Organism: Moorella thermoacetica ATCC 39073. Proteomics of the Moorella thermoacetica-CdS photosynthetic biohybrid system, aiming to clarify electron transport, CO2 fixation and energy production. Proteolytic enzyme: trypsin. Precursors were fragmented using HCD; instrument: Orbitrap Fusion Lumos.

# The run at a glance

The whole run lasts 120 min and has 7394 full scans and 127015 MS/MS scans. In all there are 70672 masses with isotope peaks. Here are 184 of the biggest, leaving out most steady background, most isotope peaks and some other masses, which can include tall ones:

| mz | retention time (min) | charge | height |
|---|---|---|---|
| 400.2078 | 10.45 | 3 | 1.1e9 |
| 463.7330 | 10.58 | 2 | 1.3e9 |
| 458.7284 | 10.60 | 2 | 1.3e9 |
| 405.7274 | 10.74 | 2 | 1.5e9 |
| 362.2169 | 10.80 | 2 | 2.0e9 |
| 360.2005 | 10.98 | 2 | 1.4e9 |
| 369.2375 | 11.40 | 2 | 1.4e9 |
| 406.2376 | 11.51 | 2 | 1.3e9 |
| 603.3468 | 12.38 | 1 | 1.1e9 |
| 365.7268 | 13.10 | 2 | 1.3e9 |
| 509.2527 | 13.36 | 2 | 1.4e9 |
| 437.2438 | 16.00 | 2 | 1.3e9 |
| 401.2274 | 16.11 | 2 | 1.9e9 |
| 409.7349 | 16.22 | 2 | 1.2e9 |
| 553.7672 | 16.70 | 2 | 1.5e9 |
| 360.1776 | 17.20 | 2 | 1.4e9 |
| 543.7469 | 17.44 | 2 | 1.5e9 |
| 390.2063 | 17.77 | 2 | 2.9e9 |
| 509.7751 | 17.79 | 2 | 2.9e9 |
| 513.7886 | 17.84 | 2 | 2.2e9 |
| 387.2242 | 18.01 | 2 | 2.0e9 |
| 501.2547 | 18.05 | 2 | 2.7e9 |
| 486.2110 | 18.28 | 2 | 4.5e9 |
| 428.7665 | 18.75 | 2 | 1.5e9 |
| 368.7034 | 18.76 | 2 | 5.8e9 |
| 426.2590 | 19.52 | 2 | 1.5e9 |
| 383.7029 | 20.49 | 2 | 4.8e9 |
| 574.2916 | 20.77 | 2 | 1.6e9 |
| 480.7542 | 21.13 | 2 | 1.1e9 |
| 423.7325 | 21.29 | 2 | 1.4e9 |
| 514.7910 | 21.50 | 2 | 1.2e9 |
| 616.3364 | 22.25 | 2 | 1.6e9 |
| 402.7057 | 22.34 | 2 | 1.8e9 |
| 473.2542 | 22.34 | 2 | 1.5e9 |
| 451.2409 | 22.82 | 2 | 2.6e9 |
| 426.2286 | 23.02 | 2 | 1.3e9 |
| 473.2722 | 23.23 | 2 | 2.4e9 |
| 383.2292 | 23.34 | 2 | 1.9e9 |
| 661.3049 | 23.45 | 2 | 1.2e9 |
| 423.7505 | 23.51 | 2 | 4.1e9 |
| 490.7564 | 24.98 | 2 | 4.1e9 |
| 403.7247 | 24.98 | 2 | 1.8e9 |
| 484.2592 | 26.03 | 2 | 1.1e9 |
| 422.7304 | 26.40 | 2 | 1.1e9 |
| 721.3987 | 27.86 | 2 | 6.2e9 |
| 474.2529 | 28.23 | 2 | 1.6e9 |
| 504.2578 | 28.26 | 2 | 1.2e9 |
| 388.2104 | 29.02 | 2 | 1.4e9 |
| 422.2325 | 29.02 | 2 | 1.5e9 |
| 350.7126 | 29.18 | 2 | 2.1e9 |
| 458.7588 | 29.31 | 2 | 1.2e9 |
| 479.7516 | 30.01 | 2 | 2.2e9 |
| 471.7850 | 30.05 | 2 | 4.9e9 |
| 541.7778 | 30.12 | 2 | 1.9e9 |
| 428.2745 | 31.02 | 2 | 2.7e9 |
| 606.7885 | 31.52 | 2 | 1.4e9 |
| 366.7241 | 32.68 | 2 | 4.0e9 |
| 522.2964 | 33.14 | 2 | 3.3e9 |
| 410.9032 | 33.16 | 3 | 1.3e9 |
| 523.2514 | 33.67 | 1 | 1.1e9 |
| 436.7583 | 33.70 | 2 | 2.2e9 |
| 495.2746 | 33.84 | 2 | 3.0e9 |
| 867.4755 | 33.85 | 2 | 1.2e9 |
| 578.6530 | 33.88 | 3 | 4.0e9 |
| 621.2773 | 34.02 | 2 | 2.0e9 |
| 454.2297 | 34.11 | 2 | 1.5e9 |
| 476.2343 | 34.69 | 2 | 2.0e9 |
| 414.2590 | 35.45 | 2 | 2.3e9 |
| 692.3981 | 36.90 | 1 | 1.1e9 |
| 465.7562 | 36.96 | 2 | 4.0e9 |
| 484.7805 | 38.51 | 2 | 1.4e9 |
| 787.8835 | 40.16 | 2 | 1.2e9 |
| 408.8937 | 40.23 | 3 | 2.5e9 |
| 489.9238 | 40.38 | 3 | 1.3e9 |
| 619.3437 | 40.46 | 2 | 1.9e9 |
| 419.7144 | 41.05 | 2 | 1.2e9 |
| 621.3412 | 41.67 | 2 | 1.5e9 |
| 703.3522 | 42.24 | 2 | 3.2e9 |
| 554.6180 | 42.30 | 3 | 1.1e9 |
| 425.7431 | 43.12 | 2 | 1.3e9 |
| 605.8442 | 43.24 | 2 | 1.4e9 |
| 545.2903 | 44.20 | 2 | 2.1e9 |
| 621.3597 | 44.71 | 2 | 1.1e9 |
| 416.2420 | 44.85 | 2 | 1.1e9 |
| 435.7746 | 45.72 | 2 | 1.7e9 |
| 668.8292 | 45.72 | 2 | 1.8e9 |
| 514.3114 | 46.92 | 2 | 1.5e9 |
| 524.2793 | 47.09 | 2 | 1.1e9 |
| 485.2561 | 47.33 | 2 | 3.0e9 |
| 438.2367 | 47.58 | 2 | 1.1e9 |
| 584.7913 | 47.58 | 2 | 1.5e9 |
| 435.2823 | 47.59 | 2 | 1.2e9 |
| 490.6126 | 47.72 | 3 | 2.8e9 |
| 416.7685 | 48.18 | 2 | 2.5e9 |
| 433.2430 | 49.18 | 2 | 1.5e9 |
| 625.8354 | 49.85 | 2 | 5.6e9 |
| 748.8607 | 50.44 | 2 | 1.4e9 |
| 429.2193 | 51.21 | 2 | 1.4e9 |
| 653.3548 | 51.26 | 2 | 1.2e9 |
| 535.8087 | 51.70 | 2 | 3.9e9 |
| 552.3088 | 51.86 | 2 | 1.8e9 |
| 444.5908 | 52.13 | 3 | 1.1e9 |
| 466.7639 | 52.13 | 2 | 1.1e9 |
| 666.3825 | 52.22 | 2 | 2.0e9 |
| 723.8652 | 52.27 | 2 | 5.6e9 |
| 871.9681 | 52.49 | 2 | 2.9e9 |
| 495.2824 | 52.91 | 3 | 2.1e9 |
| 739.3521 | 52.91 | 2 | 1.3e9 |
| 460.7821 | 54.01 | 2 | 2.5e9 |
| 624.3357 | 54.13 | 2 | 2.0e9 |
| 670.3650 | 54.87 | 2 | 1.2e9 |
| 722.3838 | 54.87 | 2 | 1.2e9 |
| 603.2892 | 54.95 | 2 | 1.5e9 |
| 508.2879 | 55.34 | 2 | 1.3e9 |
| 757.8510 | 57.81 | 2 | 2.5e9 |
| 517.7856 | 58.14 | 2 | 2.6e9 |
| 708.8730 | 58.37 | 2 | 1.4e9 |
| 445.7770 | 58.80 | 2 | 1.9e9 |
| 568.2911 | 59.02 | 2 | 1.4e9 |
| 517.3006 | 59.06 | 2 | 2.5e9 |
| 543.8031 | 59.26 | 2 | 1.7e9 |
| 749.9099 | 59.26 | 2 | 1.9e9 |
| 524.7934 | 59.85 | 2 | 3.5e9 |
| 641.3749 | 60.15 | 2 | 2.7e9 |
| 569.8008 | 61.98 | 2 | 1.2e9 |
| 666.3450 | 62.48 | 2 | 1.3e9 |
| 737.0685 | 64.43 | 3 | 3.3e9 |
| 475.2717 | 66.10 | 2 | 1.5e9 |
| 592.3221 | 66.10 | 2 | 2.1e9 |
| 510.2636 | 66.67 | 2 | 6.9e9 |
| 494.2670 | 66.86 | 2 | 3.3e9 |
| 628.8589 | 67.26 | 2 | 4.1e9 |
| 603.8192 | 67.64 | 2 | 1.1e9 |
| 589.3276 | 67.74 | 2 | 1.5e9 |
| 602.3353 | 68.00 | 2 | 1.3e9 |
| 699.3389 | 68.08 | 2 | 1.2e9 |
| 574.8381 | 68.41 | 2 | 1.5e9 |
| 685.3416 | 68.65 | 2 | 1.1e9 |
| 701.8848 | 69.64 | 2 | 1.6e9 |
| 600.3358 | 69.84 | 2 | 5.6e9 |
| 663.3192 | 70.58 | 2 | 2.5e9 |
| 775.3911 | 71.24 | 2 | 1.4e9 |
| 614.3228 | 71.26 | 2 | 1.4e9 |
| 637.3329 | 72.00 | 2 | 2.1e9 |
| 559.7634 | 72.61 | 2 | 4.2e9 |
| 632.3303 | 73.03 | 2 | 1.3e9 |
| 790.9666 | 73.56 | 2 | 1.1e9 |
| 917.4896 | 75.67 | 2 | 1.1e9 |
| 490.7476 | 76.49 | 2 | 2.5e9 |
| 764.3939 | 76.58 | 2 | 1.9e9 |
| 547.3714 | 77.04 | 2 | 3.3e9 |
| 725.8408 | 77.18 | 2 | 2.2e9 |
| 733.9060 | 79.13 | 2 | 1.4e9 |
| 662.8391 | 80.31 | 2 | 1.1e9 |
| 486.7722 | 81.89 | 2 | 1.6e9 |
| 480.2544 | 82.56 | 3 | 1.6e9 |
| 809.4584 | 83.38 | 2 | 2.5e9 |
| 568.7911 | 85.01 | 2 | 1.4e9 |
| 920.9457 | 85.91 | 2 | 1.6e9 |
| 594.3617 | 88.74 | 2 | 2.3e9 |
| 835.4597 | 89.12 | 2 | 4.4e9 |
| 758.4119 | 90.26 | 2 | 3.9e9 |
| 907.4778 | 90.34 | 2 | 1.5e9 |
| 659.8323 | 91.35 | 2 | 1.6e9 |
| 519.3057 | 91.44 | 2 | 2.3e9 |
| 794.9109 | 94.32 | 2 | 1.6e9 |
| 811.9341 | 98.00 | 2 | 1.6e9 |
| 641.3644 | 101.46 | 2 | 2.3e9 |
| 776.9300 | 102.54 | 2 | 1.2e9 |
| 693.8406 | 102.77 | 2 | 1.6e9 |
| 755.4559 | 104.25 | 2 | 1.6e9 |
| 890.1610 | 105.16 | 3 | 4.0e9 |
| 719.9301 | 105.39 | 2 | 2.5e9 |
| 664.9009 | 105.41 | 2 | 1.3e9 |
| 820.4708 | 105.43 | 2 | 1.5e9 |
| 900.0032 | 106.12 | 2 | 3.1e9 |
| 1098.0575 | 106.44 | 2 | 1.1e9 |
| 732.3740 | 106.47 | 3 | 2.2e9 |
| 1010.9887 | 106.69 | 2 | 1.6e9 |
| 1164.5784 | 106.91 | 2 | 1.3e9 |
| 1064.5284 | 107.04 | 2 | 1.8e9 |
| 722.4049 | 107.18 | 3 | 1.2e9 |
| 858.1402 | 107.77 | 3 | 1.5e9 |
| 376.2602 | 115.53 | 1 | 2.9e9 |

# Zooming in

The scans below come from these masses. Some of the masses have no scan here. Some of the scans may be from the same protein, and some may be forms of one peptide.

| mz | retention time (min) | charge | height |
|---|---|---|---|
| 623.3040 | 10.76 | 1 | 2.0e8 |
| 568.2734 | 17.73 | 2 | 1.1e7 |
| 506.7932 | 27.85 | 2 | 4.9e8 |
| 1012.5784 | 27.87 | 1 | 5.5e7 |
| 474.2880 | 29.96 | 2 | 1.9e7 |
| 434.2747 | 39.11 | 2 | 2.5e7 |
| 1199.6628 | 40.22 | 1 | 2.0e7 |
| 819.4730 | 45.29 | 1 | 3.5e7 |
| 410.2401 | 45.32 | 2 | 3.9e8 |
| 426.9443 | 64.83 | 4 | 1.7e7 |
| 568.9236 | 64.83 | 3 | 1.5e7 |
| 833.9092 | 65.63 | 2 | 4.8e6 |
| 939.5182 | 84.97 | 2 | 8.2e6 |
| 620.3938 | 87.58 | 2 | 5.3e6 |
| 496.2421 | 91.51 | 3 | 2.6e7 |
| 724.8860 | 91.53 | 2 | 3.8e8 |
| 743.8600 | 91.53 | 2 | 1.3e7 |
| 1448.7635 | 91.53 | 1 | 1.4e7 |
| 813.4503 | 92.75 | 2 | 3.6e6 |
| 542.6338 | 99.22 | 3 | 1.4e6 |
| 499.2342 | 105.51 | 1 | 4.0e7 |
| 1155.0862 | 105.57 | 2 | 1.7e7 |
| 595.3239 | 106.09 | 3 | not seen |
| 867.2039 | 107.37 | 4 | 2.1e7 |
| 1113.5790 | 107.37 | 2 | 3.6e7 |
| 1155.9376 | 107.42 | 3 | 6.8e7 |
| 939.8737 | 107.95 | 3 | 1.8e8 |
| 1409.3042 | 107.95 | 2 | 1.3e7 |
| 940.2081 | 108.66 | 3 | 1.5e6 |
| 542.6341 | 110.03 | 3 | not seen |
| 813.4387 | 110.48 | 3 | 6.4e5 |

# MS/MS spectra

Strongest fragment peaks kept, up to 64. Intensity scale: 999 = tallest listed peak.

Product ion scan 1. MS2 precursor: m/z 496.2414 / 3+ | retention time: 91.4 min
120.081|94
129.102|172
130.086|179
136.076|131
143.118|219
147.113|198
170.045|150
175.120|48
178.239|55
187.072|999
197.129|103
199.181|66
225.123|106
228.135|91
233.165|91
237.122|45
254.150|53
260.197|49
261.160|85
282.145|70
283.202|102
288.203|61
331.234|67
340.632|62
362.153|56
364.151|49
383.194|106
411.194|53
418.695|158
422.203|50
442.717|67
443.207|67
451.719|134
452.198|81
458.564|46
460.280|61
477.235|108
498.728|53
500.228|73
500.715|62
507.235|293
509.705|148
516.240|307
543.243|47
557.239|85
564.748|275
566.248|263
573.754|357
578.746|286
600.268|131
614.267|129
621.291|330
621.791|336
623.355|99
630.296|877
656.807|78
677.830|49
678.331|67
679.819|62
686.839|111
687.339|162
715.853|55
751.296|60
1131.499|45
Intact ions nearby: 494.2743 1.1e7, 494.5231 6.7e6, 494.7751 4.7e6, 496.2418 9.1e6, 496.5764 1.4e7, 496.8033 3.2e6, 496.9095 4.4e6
Peak assignments: 129.102: y1-H2O+; 130.086: y1-NH3+; 136.076: imm Y; 147.113: y1+; 228.135: b3+; 260.197: y2+; 331.234: y3+; 364.151: int. YEA; 460.280: y4+; 477.235: y13+++; 507.235: y9-H2O++; 516.240: y9++; 564.748: y10-H2O++; 573.754: y10++; 621.291: y11-H2O++; 621.791: y11-H2O++ iso1; 630.296: y11++; 677.830: y12-H2O++; 678.331: y12-NH3++; 686.839: y12++; 687.339: y12++ iso1; 751.296: b8+
Best hit: GGIIDEGALYEALK with a calcium ion in place of two protons (+37.947 Da); the site is not settled - highly likely, 90%

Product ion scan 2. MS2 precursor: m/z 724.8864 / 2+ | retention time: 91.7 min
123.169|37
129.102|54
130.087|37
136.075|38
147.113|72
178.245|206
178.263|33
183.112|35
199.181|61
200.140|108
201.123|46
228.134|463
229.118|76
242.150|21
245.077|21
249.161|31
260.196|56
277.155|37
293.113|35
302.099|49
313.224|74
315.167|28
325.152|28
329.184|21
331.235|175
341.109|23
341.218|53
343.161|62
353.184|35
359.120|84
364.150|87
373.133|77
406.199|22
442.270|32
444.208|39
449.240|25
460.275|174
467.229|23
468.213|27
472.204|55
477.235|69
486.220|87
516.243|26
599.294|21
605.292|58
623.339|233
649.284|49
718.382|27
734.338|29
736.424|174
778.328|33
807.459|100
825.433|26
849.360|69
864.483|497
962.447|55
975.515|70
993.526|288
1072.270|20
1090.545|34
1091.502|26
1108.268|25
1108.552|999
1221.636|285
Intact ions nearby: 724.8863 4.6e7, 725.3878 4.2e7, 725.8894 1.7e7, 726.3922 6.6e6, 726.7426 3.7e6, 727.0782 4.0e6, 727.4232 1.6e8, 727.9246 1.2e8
Against scan 1, this peptide measures about 37.94 Da lighter. The peaks in common include that scan's b3+, y1+, y2+, y3+ and y4+.
Peak assignments: 129.102: y1-H2O+; 130.087: y1-NH3+; 136.075: imm Y; 147.113: y1+; 200.140: a3+; 201.123: int. ID-CO; 228.134: b3+; 229.118: int. ID; 242.150: int. GAL; 245.077: int. DE; 249.161: int. LY-CO; 260.196: y2+; 277.155: int. LY; 293.113: int. YE; 302.099: int. DEG; 313.224: y3-H2O+; 331.235: y3+; 341.218: b4+; 364.150: int. YEA; 373.133: int. DEGA; 406.199: int. LYE; 442.270: y4-H2O+; 460.275: y4+; 477.235: int. ALYE; 623.339: y5+; 736.424: y6+; 807.459: y7+; 864.483: y8+; 975.515: y9-H2O+; 993.526: y9+; 1090.545: y10-H2O+; 1108.552: y10+; 1221.636: y11+
Best hit: GGIIDEGALYEALK - almost certain, 99%

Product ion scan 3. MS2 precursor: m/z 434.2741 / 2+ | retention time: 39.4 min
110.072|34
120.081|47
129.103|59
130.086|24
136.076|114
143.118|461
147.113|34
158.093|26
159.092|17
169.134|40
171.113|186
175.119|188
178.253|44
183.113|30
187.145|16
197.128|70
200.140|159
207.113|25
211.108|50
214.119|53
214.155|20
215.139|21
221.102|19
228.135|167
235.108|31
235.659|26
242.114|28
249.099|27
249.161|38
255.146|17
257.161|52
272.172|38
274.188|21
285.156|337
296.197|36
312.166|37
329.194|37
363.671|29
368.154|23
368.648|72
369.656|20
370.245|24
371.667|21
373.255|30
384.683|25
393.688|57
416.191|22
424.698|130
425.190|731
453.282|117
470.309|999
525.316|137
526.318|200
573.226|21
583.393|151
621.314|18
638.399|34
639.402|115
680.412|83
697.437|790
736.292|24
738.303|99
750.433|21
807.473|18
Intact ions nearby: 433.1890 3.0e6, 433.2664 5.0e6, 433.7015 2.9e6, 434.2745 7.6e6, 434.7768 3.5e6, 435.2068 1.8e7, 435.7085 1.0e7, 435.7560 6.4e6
Peak assignments: 143.118: a2+; 158.093: y1-NH3+; 169.134: int. PV-CO; 171.113: b2+; 175.119: y1+; 197.128: int. PV; 200.140: int. NI-CO; 214.119: int. VN; 228.135: int. NI; 235.659: y4++; 257.161: a3+; 274.188: y2+; 285.156: b3+; 296.197: int. PVV; 373.255: y3+; 453.282: y4-NH3+; 470.309: y4+; 583.393: y5+; 680.412: y6-NH3+; 697.437: y6+
Best hit: AVNIPVVR - almost certain, 99%

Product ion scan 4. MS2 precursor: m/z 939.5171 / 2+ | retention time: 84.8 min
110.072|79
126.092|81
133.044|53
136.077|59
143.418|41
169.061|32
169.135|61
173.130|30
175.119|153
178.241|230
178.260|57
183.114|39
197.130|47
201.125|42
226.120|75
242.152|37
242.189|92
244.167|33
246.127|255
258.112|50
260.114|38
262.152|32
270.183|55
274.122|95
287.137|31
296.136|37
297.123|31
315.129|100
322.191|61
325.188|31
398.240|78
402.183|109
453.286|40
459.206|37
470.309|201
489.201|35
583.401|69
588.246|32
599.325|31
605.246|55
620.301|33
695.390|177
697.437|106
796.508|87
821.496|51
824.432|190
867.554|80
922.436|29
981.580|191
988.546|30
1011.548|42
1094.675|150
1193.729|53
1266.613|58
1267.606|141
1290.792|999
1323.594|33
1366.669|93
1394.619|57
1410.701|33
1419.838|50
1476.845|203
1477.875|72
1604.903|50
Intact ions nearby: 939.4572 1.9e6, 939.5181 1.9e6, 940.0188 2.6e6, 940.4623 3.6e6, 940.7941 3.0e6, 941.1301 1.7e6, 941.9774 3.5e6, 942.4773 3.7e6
Compared with scan 3, the neutral mass is about 1010.49 Da heavier. Shared peaks include scan 3's y1+, y4+, y5+ and y6+.
Peak assignments: 133.044: a1+; 169.135: int. PV-CO; 175.119: y1+; 197.130: int. PV; 242.152: int. LQ; 246.127: a2+; 274.122: b2+; 297.123: int. QGE-H2O; 315.129: int. QGE; 325.188: int. NIP; 398.240: int. VLNA; 402.183: b3+; 453.286: y4-NH3+; 459.206: b4+; 470.309: y4+; 583.401: y5+; 588.246: b5+; 697.437: y6+; 796.508: y7+; 867.554: y8+; 981.580: y9+; 1094.675: y10+; 1193.729: y11+; 1290.792: y12+; 1419.838: y13+; 1476.845: y14+; 1604.903: y15+
Best hit: C(+57.02)LQGEPVLNAVNIPVVR - almost certain, 99%

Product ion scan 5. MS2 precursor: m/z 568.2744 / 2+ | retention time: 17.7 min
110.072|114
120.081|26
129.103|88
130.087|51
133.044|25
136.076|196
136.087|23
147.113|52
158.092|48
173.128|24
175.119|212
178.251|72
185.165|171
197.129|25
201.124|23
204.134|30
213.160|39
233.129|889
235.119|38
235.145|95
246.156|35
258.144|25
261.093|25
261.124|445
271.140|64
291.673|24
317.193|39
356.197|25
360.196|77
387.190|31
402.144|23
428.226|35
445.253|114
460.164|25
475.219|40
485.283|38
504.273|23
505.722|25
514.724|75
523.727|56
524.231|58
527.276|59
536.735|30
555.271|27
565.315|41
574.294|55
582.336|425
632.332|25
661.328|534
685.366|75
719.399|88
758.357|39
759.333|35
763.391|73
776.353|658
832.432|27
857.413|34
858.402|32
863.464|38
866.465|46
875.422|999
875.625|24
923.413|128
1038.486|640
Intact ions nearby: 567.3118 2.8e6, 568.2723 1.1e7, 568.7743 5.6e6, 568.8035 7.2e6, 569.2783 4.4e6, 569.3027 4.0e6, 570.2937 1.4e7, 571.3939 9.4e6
Peak assignments: 136.076: imm Y; 158.092: y1-NH3+; 175.119: y1+; 233.129: a2+; 246.156: y2+; 261.124: b2+; 271.140: int. QAA; 317.193: y3+; 360.196: b3+; 428.226: y4-NH3+; 445.253: y4+; 460.164: int. DSEQ; 475.219: b4+; 574.294: y5+; 661.328: y6+; 759.333: y7-NH3+; 776.353: y7+; 857.413: y8-H2O+; 858.402: y8-NH3+; 875.422: y8+; 1038.486: y9+
Best hit: PYVDSEQAAR - almost certain, 99%

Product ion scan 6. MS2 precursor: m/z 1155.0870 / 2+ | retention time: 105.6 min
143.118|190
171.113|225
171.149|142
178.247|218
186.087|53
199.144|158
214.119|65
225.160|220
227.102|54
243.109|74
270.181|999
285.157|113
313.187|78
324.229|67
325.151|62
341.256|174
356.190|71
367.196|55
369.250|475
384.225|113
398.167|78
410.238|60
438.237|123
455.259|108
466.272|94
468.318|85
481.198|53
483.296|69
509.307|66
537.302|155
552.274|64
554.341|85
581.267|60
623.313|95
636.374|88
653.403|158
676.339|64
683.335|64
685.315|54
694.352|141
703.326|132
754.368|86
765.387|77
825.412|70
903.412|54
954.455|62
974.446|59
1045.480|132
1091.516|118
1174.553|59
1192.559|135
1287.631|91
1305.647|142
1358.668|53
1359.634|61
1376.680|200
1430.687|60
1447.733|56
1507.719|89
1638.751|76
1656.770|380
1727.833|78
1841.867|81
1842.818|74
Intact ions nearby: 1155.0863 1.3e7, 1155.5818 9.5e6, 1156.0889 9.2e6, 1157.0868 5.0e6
Peak assignments: 143.118: a2+; 171.113: b2+; 171.149: int. VV-CO; 186.087: int. NA; 199.144: int. VV; 214.119: int. VN; 227.102: int. PE; 270.181: b3+; 285.157: int. VNA; 313.187: int. VVN; 341.256: a4+; 369.250: b4+; 384.225: int. VVNA; 398.167: int. PEGN; 468.318: b5+; 636.374: b7-NH3+; 653.403: b7+; 685.315: y6-H2O+; 703.326: y6+; 903.412: y8+; 974.446: y9+; 1045.480: y10+; 1430.687: y14+; 1638.751: y16-H2O+; 1656.770: y16+; 1727.833: y17+; 1841.867: y18+
Best hit: GIVVVNAPEGNTIAAAEHTIAMM - almost certain, 99%

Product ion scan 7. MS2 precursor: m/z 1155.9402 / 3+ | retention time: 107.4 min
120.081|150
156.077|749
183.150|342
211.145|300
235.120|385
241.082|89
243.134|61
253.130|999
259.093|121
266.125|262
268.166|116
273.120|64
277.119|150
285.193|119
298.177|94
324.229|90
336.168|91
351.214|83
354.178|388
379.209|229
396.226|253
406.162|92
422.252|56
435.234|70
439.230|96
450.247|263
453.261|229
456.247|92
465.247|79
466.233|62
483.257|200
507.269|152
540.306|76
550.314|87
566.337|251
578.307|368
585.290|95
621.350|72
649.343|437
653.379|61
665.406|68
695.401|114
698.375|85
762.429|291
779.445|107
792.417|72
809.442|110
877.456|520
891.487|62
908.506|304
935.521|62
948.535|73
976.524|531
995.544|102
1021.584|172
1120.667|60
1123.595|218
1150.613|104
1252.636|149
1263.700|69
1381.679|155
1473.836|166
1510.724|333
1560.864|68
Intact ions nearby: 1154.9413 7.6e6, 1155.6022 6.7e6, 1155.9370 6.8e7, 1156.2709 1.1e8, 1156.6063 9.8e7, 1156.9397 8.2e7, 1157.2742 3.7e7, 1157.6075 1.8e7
Peak assignments: 120.081: imm F; 156.077: y1+; 183.150: int. PL-CO; 211.145: int. PL; 235.120: y2-H2O+; 241.082: int. EE-H2O; 243.134: int. LE; 253.130: y2+; 259.093: int. EE; 266.125: b3+; 268.166: int. PLG; 273.120: int. GQS; 277.119: int. FE; 298.177: int. SPL; 324.229: int. PLL; 336.168: y3-H2O+; 351.214: a4+; 354.178: y3+; 379.209: b4+; 396.226: int. PLGQ; 406.162: int. FEE; 422.252: a5+; 435.234: y4-H2O+; 439.230: b10++; 450.247: b5+; 456.247: int. LENV; 483.257: int. PLGQS; 507.269: b6+; 550.314: a7+; 566.337: y5+; 578.307: b7+; 621.350: a8+; 649.343: b8+; 665.406: y6+; 695.401: int. PLLELE; 762.429: b9+; 779.445: y7+; 877.456: b10+; 948.535: a11+; 976.524: b11+; 1123.595: b12+; 1150.613: y10+; 1252.636: b13+; 1263.700: y11+; 1381.679: b14+; 1473.836: y13+; 1510.724: b15+; 1560.864: y14+
Best hit: AGHLAGAALDVFEEEPLGQSPLLELENVIVTPH - almost certain, 99%

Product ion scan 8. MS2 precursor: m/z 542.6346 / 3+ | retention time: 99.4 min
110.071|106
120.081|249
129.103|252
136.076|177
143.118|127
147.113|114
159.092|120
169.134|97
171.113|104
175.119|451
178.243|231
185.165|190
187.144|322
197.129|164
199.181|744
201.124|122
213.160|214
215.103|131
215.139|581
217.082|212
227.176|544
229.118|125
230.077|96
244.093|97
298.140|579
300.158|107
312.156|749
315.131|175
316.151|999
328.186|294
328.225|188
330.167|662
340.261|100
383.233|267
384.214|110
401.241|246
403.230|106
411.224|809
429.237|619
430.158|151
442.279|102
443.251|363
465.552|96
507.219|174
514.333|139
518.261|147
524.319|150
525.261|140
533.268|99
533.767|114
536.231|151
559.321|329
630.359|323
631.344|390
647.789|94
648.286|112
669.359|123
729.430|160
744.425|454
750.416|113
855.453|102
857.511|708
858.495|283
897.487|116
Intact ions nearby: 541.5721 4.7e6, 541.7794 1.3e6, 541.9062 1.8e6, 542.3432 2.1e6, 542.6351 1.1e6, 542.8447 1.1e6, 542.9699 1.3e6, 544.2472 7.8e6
Peak assignments: 175.119: y1+; 559.321: y5+; 630.359: y6+; 669.359: b7+; 729.430: y7+; 750.416: b8-H2O+
Best hit: EAQVAVAVEVAGDVIR - highly likely, 90%
Probably co-isolated: LIILLDLDR, charge 2, m/z 542.34; its peaks: 227.176: b2+; 340.261: b3+; 403.230: y3+; 518.261: y4+; 631.344: y5+; 744.425: y6+; 857.511: y7+

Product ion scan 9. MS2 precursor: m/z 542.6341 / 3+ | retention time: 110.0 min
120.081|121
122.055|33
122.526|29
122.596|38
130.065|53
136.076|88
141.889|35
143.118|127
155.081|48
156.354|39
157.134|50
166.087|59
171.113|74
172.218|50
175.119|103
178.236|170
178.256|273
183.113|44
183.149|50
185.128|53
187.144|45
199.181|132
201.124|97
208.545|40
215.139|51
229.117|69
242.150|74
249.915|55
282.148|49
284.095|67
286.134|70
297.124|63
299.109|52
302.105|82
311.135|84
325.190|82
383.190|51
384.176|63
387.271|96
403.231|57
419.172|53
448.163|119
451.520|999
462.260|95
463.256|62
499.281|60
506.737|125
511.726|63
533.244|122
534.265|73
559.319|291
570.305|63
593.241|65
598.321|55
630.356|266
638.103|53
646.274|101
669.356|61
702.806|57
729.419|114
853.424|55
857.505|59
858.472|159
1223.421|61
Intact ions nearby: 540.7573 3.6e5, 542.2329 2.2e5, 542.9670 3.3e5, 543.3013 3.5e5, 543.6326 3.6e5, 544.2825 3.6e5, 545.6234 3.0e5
The same precursor as scan 8, but 11 min later. The peaks in common include that scan's b7+, y1+, y5+, y6+ and y7+.
Peak assignments: 175.119: y1+; 311.135: b3-H2O+; 387.271: y3+; 559.319: y5+; 598.321: b6+; 630.356: y6+; 669.356: b7+; 729.419: y7+; 858.472: y8+
Best hit: EAQVAVAVEVAGDVIR - almost certain, 99%

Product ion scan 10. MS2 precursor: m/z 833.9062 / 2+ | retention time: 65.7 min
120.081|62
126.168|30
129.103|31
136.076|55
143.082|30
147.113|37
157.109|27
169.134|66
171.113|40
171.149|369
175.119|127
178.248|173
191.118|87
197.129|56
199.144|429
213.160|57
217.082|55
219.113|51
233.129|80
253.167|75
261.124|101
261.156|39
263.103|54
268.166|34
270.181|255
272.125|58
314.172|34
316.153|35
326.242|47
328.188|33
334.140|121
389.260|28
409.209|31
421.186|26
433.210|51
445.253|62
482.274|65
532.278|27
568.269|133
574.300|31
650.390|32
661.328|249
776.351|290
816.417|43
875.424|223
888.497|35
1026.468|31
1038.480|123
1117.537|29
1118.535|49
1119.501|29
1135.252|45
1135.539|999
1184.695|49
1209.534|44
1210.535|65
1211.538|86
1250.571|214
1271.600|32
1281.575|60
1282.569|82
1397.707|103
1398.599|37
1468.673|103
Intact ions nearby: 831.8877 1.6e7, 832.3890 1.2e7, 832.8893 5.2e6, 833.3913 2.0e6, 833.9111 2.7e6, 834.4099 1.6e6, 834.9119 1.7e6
Against scan 5, the neutral mass is about 531.26 Da heavier. Shared peaks include that scan's y1+, y4+, y5+, y6+, y7+, y8+ and y9+.
Peak assignments: 120.081: imm F; 136.076: imm Y; 143.082: int. AA; 157.109: y1-H2O+; 171.113: int. VA; 171.149: a2+; 175.119: y1+; 191.118: int. AF-CO; 199.144: b2+; 217.082: int. SE; 219.113: int. AF; 233.129: int. PY-CO; 261.124: int. PY; 263.103: int. FD; 270.181: b3+; 334.140: int. AFD; 433.210: int. VAFD; 445.253: y4+; 532.278: b5+; 568.269: y10++; 574.300: y5+; 661.328: y6+; 776.351: y7+; 875.424: y8+; 1038.480: y9+; 1117.537: y10-H2O+; 1135.539: y10+; 1250.571: y11+; 1468.673: y13+
Best hit: VVAFDPYVDSEQAAR - almost certain, 99%

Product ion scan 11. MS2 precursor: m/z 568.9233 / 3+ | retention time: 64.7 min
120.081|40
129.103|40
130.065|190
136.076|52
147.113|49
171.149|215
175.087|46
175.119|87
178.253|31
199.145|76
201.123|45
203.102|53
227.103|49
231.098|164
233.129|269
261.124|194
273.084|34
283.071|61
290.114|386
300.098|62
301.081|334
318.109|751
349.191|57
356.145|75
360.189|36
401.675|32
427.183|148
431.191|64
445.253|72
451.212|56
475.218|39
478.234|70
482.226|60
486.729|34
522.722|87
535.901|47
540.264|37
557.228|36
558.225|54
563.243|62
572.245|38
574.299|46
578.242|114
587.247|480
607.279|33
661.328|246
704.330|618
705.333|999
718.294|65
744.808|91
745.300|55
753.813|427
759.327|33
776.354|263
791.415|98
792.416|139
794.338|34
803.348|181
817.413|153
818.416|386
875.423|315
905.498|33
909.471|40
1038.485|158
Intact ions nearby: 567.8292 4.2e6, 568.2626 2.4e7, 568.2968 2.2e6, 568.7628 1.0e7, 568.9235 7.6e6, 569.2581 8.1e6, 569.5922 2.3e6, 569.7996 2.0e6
Compared with scan 10, this peptide measures about 37.95 Da heavier. The peaks in common include that scan's b2+, y1+, y4+, y5+, y6+, y7+, y8+ and y9+.
Peak assignments: 120.081: imm F; 136.076: imm Y; 171.149: a2+; 175.119: y1+; 199.145: b2+; 445.253: y4+; 475.218: int. PYVD; 535.901: y14+++; 563.243: parent-NH3+++; 574.299: y5+; 661.328: y6+; 718.294: y12++; 744.808: y13-H2O++; 745.300: y13-NH3++; 753.813: y13++; 759.327: y7-NH3+; 776.354: y7+; 794.338: y14-H2O++; 803.348: y14++; 875.423: y8+; 1038.485: y9+
Best hit: VVAFDPYVDSEQAAR, carrying a calcium ion in place of two protons (+37.947 Da) at an undetermined site - highly likely, 90%

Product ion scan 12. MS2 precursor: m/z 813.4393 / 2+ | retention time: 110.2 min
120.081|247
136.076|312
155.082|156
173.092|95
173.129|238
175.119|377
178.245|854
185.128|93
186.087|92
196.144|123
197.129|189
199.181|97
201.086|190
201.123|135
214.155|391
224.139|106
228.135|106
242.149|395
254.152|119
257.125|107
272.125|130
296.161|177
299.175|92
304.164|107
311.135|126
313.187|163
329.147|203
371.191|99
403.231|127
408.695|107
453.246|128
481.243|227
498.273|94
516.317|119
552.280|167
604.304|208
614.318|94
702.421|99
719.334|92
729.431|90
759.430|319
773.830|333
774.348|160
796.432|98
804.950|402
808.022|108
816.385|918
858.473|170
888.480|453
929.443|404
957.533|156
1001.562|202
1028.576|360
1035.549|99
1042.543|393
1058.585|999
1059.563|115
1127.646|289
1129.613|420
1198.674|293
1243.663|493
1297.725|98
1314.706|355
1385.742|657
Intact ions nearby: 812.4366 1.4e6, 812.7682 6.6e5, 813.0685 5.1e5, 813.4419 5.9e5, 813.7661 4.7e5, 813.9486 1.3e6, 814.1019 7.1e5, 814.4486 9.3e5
The same neutral mass as scan 9, in a different charge state and at about the same time. The peaks in common include scan 9's y1+, y7+ and y8+.
Peak assignments: 173.092: a2+; 175.119: y1+; 201.086: b2+; 311.135: b3-H2O+; 329.147: b3+; 481.243: b5-H2O+; 729.431: y7+; 858.473: y8+; 957.533: y9+; 1028.576: y10+; 1127.646: y11+; 1198.674: y12+; 1297.725: y13+
Best hit: EAQVAVAVEVAGDVIR - highly likely, 90%

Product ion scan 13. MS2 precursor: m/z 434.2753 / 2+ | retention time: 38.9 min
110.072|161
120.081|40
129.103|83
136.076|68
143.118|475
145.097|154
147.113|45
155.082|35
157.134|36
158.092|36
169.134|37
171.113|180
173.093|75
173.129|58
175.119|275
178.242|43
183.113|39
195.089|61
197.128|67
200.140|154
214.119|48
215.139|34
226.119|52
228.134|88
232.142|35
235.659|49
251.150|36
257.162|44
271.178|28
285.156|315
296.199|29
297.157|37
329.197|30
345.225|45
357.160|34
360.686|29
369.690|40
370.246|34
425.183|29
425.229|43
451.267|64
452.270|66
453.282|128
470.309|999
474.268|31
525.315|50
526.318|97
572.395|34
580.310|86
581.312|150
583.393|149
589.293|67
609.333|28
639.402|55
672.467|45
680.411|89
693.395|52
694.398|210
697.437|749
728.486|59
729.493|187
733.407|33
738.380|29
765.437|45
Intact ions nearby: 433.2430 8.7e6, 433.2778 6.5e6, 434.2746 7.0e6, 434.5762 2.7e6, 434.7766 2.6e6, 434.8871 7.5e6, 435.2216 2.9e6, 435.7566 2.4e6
Same precursor as scan 3 and at about the same time. The peaks in common include scan 3's b2+, b3+, y1+, y4+, y4++, y5+ and y6+.
Peak assignments: 143.118: a2+; 158.092: y1-NH3+; 169.134: int. PV-CO; 171.113: b2+; 175.119: y1+; 197.128: int. PV; 200.140: int. NI-CO; 214.119: int. VN; 228.134: int. NI; 235.659: y4++; 257.162: a3+; 285.156: b3+; 296.199: int. PVV; 453.282: y4-NH3+; 470.309: y4+; 583.393: y5+; 680.411: y6-NH3+; 697.437: y6+
Best hit: AVNIPVVR - highly likely, 95%

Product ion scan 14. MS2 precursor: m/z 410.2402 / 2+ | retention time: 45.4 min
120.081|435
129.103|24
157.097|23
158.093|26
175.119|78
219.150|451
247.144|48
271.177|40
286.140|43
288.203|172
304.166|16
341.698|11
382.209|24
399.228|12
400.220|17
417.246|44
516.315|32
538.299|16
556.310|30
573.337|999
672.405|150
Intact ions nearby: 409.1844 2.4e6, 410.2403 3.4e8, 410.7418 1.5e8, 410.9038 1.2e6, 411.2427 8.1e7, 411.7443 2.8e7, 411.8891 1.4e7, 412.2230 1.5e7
Peak assignments: 120.081: imm F; 129.103: int. VG-CO; 157.097: int. VG; 158.093: y1-NH3+; 175.119: y1+; 219.150: a2+; 247.144: b2+; 271.177: y2-NH3+; 286.140: int. GVE; 288.203: y2+; 304.166: b3+; 400.220: y3-NH3+; 417.246: y3+; 516.315: y4+; 556.310: y5-NH3+; 573.337: y5+; 672.405: y6+
Best hit: FVGVELR - almost certain, 99%

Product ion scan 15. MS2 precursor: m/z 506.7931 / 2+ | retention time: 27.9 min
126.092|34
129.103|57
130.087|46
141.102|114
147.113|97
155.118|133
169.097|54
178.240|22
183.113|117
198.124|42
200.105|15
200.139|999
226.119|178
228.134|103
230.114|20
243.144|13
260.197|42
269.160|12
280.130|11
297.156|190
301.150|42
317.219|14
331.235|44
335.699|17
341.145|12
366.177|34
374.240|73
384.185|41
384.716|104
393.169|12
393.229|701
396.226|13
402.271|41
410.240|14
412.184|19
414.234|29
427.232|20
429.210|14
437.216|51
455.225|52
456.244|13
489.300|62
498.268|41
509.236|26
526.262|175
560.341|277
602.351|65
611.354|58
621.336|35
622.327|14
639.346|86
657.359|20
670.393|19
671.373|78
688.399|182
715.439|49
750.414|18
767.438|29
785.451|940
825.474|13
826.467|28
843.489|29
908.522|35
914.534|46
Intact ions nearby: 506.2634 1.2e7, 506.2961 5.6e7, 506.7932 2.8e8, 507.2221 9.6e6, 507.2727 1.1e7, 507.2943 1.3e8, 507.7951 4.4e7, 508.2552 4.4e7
Peak assignments: 129.103: y1-H2O+; 130.087: y1-NH3+; 147.113: y1+; 198.124: int. PQ-CO; 200.105: int. QA; 200.139: a2+; 226.119: int. PQ; 228.134: b2+; 230.114: int. ASA; 260.197: y2+; 297.156: int. PQA; 301.150: int. ASAA; 331.235: y3+; 335.699: y7-H2O++; 384.185: int. PQAS; 384.716: y8-NH3++; 393.229: y8++; 402.271: y4+; 410.240: int. IPQA; 455.225: int. PQASA; 489.300: y5+; 526.262: int. PQASAA; 560.341: y6+; 670.393: y7-H2O+; 671.373: y7-NH3+; 688.399: y7+; 767.438: y8-H2O+; 785.451: y8+
Best hit: NIPQASAALK - almost certain, 99%

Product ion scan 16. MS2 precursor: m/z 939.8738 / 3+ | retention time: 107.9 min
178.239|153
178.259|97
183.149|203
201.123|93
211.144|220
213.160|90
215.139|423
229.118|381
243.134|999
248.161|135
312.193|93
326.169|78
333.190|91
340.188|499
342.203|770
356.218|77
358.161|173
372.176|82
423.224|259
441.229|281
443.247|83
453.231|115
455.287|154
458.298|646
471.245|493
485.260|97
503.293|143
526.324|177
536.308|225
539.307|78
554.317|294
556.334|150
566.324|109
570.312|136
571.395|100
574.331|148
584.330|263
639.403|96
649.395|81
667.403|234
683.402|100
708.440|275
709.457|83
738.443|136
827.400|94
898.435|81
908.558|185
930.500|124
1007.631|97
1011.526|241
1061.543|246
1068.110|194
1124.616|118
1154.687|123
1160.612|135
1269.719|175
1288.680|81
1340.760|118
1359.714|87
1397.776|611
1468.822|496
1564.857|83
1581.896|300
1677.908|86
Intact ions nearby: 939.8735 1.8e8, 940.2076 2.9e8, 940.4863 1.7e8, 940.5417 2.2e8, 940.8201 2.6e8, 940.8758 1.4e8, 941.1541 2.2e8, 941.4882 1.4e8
Peak assignments: 183.149: int. PL-CO; 201.123: int. VT; 211.144: int. PL; 213.160: int. LV; 215.139: a2+; 229.118: int. EV; 243.134: b2+; 248.161: y2+; 312.193: int. PLT; 340.188: int. PLE; 342.203: b3+; 358.161: int. EVE; 443.247: a4+; 453.231: b4-H2O+; 458.298: y4+; 471.245: b4+; 554.317: int. PLETL; 556.334: a5+; 566.324: b5-H2O+; 584.330: b5+; 667.403: int. PLETLL; 683.402: b6+; 708.440: y6+; 908.558: y8+; 1007.631: y9+; 1068.110: y20++; 1154.687: y10+; 1269.719: y11+; 1340.760: y12+; 1397.776: y13+; 1468.822: y14+; 1581.896: y15+
Best hit: LEVELVPLETLLAGADFVTVHLPLTK - almost certain, 99%
Probably co-isolated: EAANPYYLATPGIVAQVMEQVAGLTGR, charge 3, m/z 940.49; its peaks: 333.190: y3+; 503.293: y5+; 574.331: y6+; 930.500: y9+; 1061.543: y10+; 1160.612: y11+; 1359.714: y13+

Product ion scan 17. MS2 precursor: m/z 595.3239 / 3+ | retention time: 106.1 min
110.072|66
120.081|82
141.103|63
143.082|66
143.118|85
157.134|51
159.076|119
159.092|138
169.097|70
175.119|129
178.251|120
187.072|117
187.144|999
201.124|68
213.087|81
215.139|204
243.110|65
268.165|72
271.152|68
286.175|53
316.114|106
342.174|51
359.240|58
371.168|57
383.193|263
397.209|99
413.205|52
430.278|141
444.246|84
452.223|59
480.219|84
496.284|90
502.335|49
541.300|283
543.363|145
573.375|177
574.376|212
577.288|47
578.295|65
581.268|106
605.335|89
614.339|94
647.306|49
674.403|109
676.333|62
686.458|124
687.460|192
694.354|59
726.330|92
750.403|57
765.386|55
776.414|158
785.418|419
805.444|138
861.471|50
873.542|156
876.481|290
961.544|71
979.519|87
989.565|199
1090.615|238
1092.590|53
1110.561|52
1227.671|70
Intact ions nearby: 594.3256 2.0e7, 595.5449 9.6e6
Peak assignments: 110.072: imm H; 143.082: int. AA; 175.119: y1+; 187.144: a2+; 215.139: b2+; 268.165: b3-H2O+; 286.175: b3+; 359.240: y3+; 430.278: y4+; 543.363: y5+; 605.335: y11-H2O++; 614.339: y11++; 674.403: y6+; 694.354: b7+; 776.414: y15-H2O++; 785.418: y15++; 805.444: y7+; 876.481: y8+; 979.519: b10+; 989.565: y9+; 1090.615: y10+; 1110.561: b11+; 1227.671: y11+
Best hit: TIAAAEHTIAMMLALAR - almost certain, 99%

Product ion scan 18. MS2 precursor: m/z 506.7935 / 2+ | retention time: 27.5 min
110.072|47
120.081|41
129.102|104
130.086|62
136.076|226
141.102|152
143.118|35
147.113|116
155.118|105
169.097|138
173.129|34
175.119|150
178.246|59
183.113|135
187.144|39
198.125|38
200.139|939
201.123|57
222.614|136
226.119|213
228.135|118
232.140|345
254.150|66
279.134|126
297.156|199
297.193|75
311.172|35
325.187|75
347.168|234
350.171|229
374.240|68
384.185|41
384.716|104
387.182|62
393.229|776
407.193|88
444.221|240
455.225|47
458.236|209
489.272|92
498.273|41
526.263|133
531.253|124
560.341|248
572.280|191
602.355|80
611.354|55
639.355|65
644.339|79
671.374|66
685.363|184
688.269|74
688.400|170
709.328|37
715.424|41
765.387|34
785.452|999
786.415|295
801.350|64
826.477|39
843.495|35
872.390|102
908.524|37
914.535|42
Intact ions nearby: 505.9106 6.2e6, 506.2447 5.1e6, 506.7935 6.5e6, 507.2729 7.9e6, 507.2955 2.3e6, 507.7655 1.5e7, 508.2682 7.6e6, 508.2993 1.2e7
Same precursor as scan 15 and at about the same time. Shared peaks include scan 15's b2+, y1+, y6+, y7+, y8+ and y8++.
Peak assignments: 129.102: y1-H2O+; 130.086: y1-NH3+; 147.113: y1+; 198.125: int. PQ-CO; 200.139: a2+; 226.119: int. PQ; 228.135: b2+; 297.156: int. PQA; 297.193: a3+; 325.187: b3+; 384.185: int. PQAS; 384.716: y8-NH3++; 393.229: y8++; 455.225: int. PQASA; 526.263: int. PQASAA; 560.341: y6+; 671.374: y7-NH3+; 688.400: y7+; 785.452: y8+
Best hit: NIPQASAALK - highly likely, 90%

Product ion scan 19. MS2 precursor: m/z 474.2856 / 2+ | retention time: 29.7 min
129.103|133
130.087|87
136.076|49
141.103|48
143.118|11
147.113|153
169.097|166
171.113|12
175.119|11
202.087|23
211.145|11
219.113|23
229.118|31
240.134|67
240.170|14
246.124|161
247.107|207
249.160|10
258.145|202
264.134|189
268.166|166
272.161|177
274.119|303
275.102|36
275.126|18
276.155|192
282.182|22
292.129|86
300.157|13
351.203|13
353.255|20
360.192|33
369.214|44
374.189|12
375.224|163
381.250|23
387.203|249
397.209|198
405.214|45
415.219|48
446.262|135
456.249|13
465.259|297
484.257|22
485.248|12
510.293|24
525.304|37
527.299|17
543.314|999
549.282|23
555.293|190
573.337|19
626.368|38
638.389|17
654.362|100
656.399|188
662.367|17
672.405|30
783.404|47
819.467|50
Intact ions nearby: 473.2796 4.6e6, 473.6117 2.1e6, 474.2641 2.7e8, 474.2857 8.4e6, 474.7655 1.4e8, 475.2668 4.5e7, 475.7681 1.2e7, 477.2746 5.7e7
Peak assignments: no ion series assigned
Best hit: none found
Part of the spectrum fits: QYIPAVEK, charge 2, m/z 474.27; its peaks: 147.113: y1+; 276.155: y2+; 292.129: b2+; 375.224: y3+; 405.214: b3+; 446.262: y4+; 543.314: y5+; 656.399: y6+

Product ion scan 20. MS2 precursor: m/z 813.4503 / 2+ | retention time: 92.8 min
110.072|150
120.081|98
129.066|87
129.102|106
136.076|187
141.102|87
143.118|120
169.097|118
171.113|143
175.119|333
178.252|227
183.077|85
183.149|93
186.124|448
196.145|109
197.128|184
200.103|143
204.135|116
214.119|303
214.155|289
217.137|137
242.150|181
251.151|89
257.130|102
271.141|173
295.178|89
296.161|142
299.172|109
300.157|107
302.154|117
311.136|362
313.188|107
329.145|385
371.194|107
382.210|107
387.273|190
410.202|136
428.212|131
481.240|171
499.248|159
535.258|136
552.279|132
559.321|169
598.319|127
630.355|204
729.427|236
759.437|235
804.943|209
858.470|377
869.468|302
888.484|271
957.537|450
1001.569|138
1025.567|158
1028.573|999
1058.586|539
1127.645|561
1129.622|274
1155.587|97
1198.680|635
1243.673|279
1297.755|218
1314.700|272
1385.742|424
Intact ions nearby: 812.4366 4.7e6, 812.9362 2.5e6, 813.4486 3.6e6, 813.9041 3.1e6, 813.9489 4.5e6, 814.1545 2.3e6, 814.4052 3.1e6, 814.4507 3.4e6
The same neutral mass as scan 8, in a different charge state, but 7 min earlier. The peaks in common include scan 8's y1+, y5+, y6+ and y7+.
Peak assignments: 129.066: int. AG; 143.118: int. VA-CO; 171.113: int. VA; 175.119: y1+; 183.077: b2-H2O+; 200.103: int. AQ; 299.172: int. AQV; 300.157: int. AVE; 311.136: b3-H2O+; 329.145: b3+; 387.273: y3+; 410.202: b4-H2O+; 428.212: b4+; 481.240: b5-H2O+; 499.248: b5+; 559.321: y5+; 598.319: b6+; 630.355: y6+; 729.427: y7+; 804.943: parent-NH3++; 858.470: y8+; 957.537: y9+; 1028.573: y10+; 1127.645: y11+; 1198.680: y12+; 1297.755: y13+
Best hit: EAQVAVAVEVAGDVIR - almost certain, 99%
Probably co-isolated: QIAANAGLEGSVIVER, charge 2, m/z 813.95; its peaks: 242.150: b2+; 313.188: b3+; 759.437: y7+; 888.484: y8+; 1001.569: y9+; 1058.586: y10+; 1129.622: y11+; 1243.673: y12+; 1314.700: y13+; 1385.742: y14+

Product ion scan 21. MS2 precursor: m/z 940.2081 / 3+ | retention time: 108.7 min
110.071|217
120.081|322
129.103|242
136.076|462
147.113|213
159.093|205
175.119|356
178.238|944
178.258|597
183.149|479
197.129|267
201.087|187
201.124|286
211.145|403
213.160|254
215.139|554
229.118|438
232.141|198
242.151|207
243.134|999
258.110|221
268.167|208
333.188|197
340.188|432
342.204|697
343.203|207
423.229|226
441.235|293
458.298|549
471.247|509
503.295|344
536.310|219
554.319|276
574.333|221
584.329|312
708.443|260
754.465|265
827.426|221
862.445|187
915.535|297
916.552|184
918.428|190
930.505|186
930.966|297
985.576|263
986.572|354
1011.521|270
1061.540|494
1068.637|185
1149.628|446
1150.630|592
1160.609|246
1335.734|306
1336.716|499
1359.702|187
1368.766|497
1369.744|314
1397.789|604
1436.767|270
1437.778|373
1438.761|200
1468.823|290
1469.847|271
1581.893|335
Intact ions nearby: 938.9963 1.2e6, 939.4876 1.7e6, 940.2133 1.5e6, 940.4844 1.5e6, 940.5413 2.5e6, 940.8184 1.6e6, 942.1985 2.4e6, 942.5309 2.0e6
Peak assignments: 110.071: imm H; 120.081: imm F; 129.103: y1-H2O+; 147.113: y1+; 215.139: a2+; 242.151: int. LAG; 243.134: b2+; 340.188: int. PLE; 342.204: b3+; 441.235: int. PLET; 458.298: y4+; 471.247: b4+; 554.319: int. PLETL; 584.329: b5+; 708.443: y6+; 1397.789: y13+; 1468.823: y14+; 1581.893: y15+
Best hit: LEVELVPLETLLAGADFVTVHLPLTK via the M+1 peak - highly likely, 90%

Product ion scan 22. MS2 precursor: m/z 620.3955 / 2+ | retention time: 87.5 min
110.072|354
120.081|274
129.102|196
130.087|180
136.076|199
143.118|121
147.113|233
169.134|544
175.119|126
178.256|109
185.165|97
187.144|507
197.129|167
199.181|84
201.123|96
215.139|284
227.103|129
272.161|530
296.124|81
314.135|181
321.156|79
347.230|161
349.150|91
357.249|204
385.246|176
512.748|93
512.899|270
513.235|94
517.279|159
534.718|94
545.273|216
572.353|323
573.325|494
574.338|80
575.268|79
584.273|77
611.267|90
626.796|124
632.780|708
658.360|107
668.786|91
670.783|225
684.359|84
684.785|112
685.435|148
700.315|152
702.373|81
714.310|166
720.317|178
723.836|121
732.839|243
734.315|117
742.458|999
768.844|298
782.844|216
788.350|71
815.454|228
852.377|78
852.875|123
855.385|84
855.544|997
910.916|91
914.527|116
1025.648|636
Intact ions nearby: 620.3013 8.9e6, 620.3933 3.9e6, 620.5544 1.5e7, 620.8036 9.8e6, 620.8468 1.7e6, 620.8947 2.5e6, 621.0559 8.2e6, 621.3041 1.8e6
Peak assignments: 143.118: imm K(ac); 175.119: y1+; 187.144: a2+; 197.129: b2-H2O+; 215.139: b2+; 272.161: b3+; 357.249: a4+; 385.246: b4+; 572.353: y5+; 685.435: y6+; 742.458: y7+; 855.544: y8+; 1025.648: y10+
Best hit: TLGIIGLGK(+42.01)IGR - highly likely, 90%

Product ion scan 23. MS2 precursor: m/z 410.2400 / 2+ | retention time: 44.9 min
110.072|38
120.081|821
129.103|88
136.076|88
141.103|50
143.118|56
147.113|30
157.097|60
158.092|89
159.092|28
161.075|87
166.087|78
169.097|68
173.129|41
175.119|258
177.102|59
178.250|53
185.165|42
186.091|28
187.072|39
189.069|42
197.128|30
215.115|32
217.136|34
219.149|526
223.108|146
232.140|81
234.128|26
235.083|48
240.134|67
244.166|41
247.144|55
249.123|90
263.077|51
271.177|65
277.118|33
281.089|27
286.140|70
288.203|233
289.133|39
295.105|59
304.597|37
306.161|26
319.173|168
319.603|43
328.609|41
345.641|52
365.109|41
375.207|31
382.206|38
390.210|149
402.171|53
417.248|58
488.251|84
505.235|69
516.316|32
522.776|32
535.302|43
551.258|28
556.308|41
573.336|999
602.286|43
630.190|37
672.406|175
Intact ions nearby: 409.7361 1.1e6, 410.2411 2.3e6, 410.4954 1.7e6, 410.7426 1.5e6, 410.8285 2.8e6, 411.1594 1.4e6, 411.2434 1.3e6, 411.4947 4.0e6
Same precursor as scan 14 and at about the same time. Shared peaks include that scan's b2+, y1+, y2+, y3+, y4+, y5+ and y6+.
Peak assignments: 120.081: imm F; 129.103: int. VG-CO; 157.097: int. VG; 158.092: y1-NH3+; 175.119: y1+; 219.149: a2+; 247.144: b2+; 271.177: y2-NH3+; 286.140: int. GVE; 288.203: y2+; 417.248: y3+; 516.316: y4+; 556.308: y5-NH3+; 573.336: y5+; 672.406: y6+
Best hit: FVGVELR - almost certain, 99%

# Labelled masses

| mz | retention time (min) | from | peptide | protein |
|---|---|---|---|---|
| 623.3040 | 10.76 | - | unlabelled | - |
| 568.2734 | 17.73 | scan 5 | PYVDSEQAAR | D-3-phosphoglycerate dehydrogenase (Q2RMH9) |
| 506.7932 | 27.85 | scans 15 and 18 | NIPQASAALK | D-3-phosphoglycerate dehydrogenase (Q2RMH9) |
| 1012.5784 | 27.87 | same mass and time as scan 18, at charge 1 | NIPQASAALK | D-3-phosphoglycerate dehydrogenase (Q2RMH9) |
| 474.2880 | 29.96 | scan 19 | unlabelled | - |
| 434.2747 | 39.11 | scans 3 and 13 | AVNIPVVR | D-3-phosphoglycerate dehydrogenase (Q2RMH9) |
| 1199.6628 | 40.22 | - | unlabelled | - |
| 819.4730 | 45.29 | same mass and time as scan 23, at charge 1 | FVGVELR | D-3-phosphoglycerate dehydrogenase (Q2RMH9) |
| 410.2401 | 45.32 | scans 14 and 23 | FVGVELR | D-3-phosphoglycerate dehydrogenase (Q2RMH9) |
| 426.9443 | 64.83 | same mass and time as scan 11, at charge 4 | VVAFDPYVDSEQAAR, carrying a calcium ion in place of two protons (+37.947 Da) at an undetermined site | D-3-phosphoglycerate dehydrogenase (Q2RMH9) |
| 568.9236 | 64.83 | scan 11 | VVAFDPYVDSEQAAR plus a calcium ion in place of two protons (+37.947 Da), site not determined | D-3-phosphoglycerate dehydrogenase (Q2RMH9) |
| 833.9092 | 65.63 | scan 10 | VVAFDPYVDSEQAAR | D-3-phosphoglycerate dehydrogenase (Q2RMH9) |
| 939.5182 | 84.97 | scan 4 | C(+57.02)LQGEPVLNAVNIPVVR | D-3-phosphoglycerate dehydrogenase (Q2RMH9) |
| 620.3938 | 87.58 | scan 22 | TLGIIGLGK(+42.01)IGR | D-3-phosphoglycerate dehydrogenase (Q2RMH9) |
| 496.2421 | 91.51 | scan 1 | GGIIDEGALYEALK with a calcium ion in place of two protons (+37.947 Da); the site is not settled | D-3-phosphoglycerate dehydrogenase (Q2RMH9) |
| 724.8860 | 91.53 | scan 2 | GGIIDEGALYEALK | D-3-phosphoglycerate dehydrogenase (Q2RMH9) |
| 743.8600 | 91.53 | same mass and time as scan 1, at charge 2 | GGIIDEGALYEALK + a calcium ion in place of two protons (+37.947 Da) (site open) | D-3-phosphoglycerate dehydrogenase (Q2RMH9) |
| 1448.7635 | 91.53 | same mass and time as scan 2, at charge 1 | GGIIDEGALYEALK | D-3-phosphoglycerate dehydrogenase (Q2RMH9) |
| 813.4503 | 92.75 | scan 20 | EAQVAVAVEVAGDVIR | D-3-phosphoglycerate dehydrogenase (Q2RMH9) |
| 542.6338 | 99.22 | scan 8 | EAQVAVAVEVAGDVIR | D-3-phosphoglycerate dehydrogenase (Q2RMH9) |
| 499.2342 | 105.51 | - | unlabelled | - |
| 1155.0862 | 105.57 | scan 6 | GIVVVNAPEGNTIAAAEHTIAMM | D-3-phosphoglycerate dehydrogenase (Q2RMH9) |
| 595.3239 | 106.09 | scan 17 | TIAAAEHTIAMMLALAR | D-3-phosphoglycerate dehydrogenase (Q2RMH9) |
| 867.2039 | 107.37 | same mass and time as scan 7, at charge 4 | AGHLAGAALDVFEEEPLGQSPLLELENVIVTPH | D-3-phosphoglycerate dehydrogenase (Q2RMH9) |
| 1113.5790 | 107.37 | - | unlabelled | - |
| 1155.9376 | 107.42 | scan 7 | AGHLAGAALDVFEEEPLGQSPLLELENVIVTPH | D-3-phosphoglycerate dehydrogenase (Q2RMH9) |
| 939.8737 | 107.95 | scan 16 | LEVELVPLETLLAGADFVTVHLPLTK | D-3-phosphoglycerate dehydrogenase (Q2RMH9) |
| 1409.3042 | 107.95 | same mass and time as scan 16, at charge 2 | LEVELVPLETLLAGADFVTVHLPLTK | D-3-phosphoglycerate dehydrogenase (Q2RMH9) |
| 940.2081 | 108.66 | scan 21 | LEVELVPLETLLAGADFVTVHLPLTK via the M+1 peak | D-3-phosphoglycerate dehydrogenase (Q2RMH9) |
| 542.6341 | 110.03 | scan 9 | EAQVAVAVEVAGDVIR | D-3-phosphoglycerate dehydrogenase (Q2RMH9) |
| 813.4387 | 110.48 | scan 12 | EAQVAVAVEVAGDVIR | D-3-phosphoglycerate dehydrogenase (Q2RMH9) |

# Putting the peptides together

- Scans 1, 2, 3, 4, 5, 6, 7, 8, 9, 10, 11, 12, 13, 14, 15, 16, 17, 18, 20, 21, 22 and 23: 13 peptides of D-3-phosphoglycerate dehydrogenase (Moth_0020, Q2RMH9). These scans cover residues 86-123, 132-138, 141-152, 165-205, 231-277 and 284-316 of its 525 residues.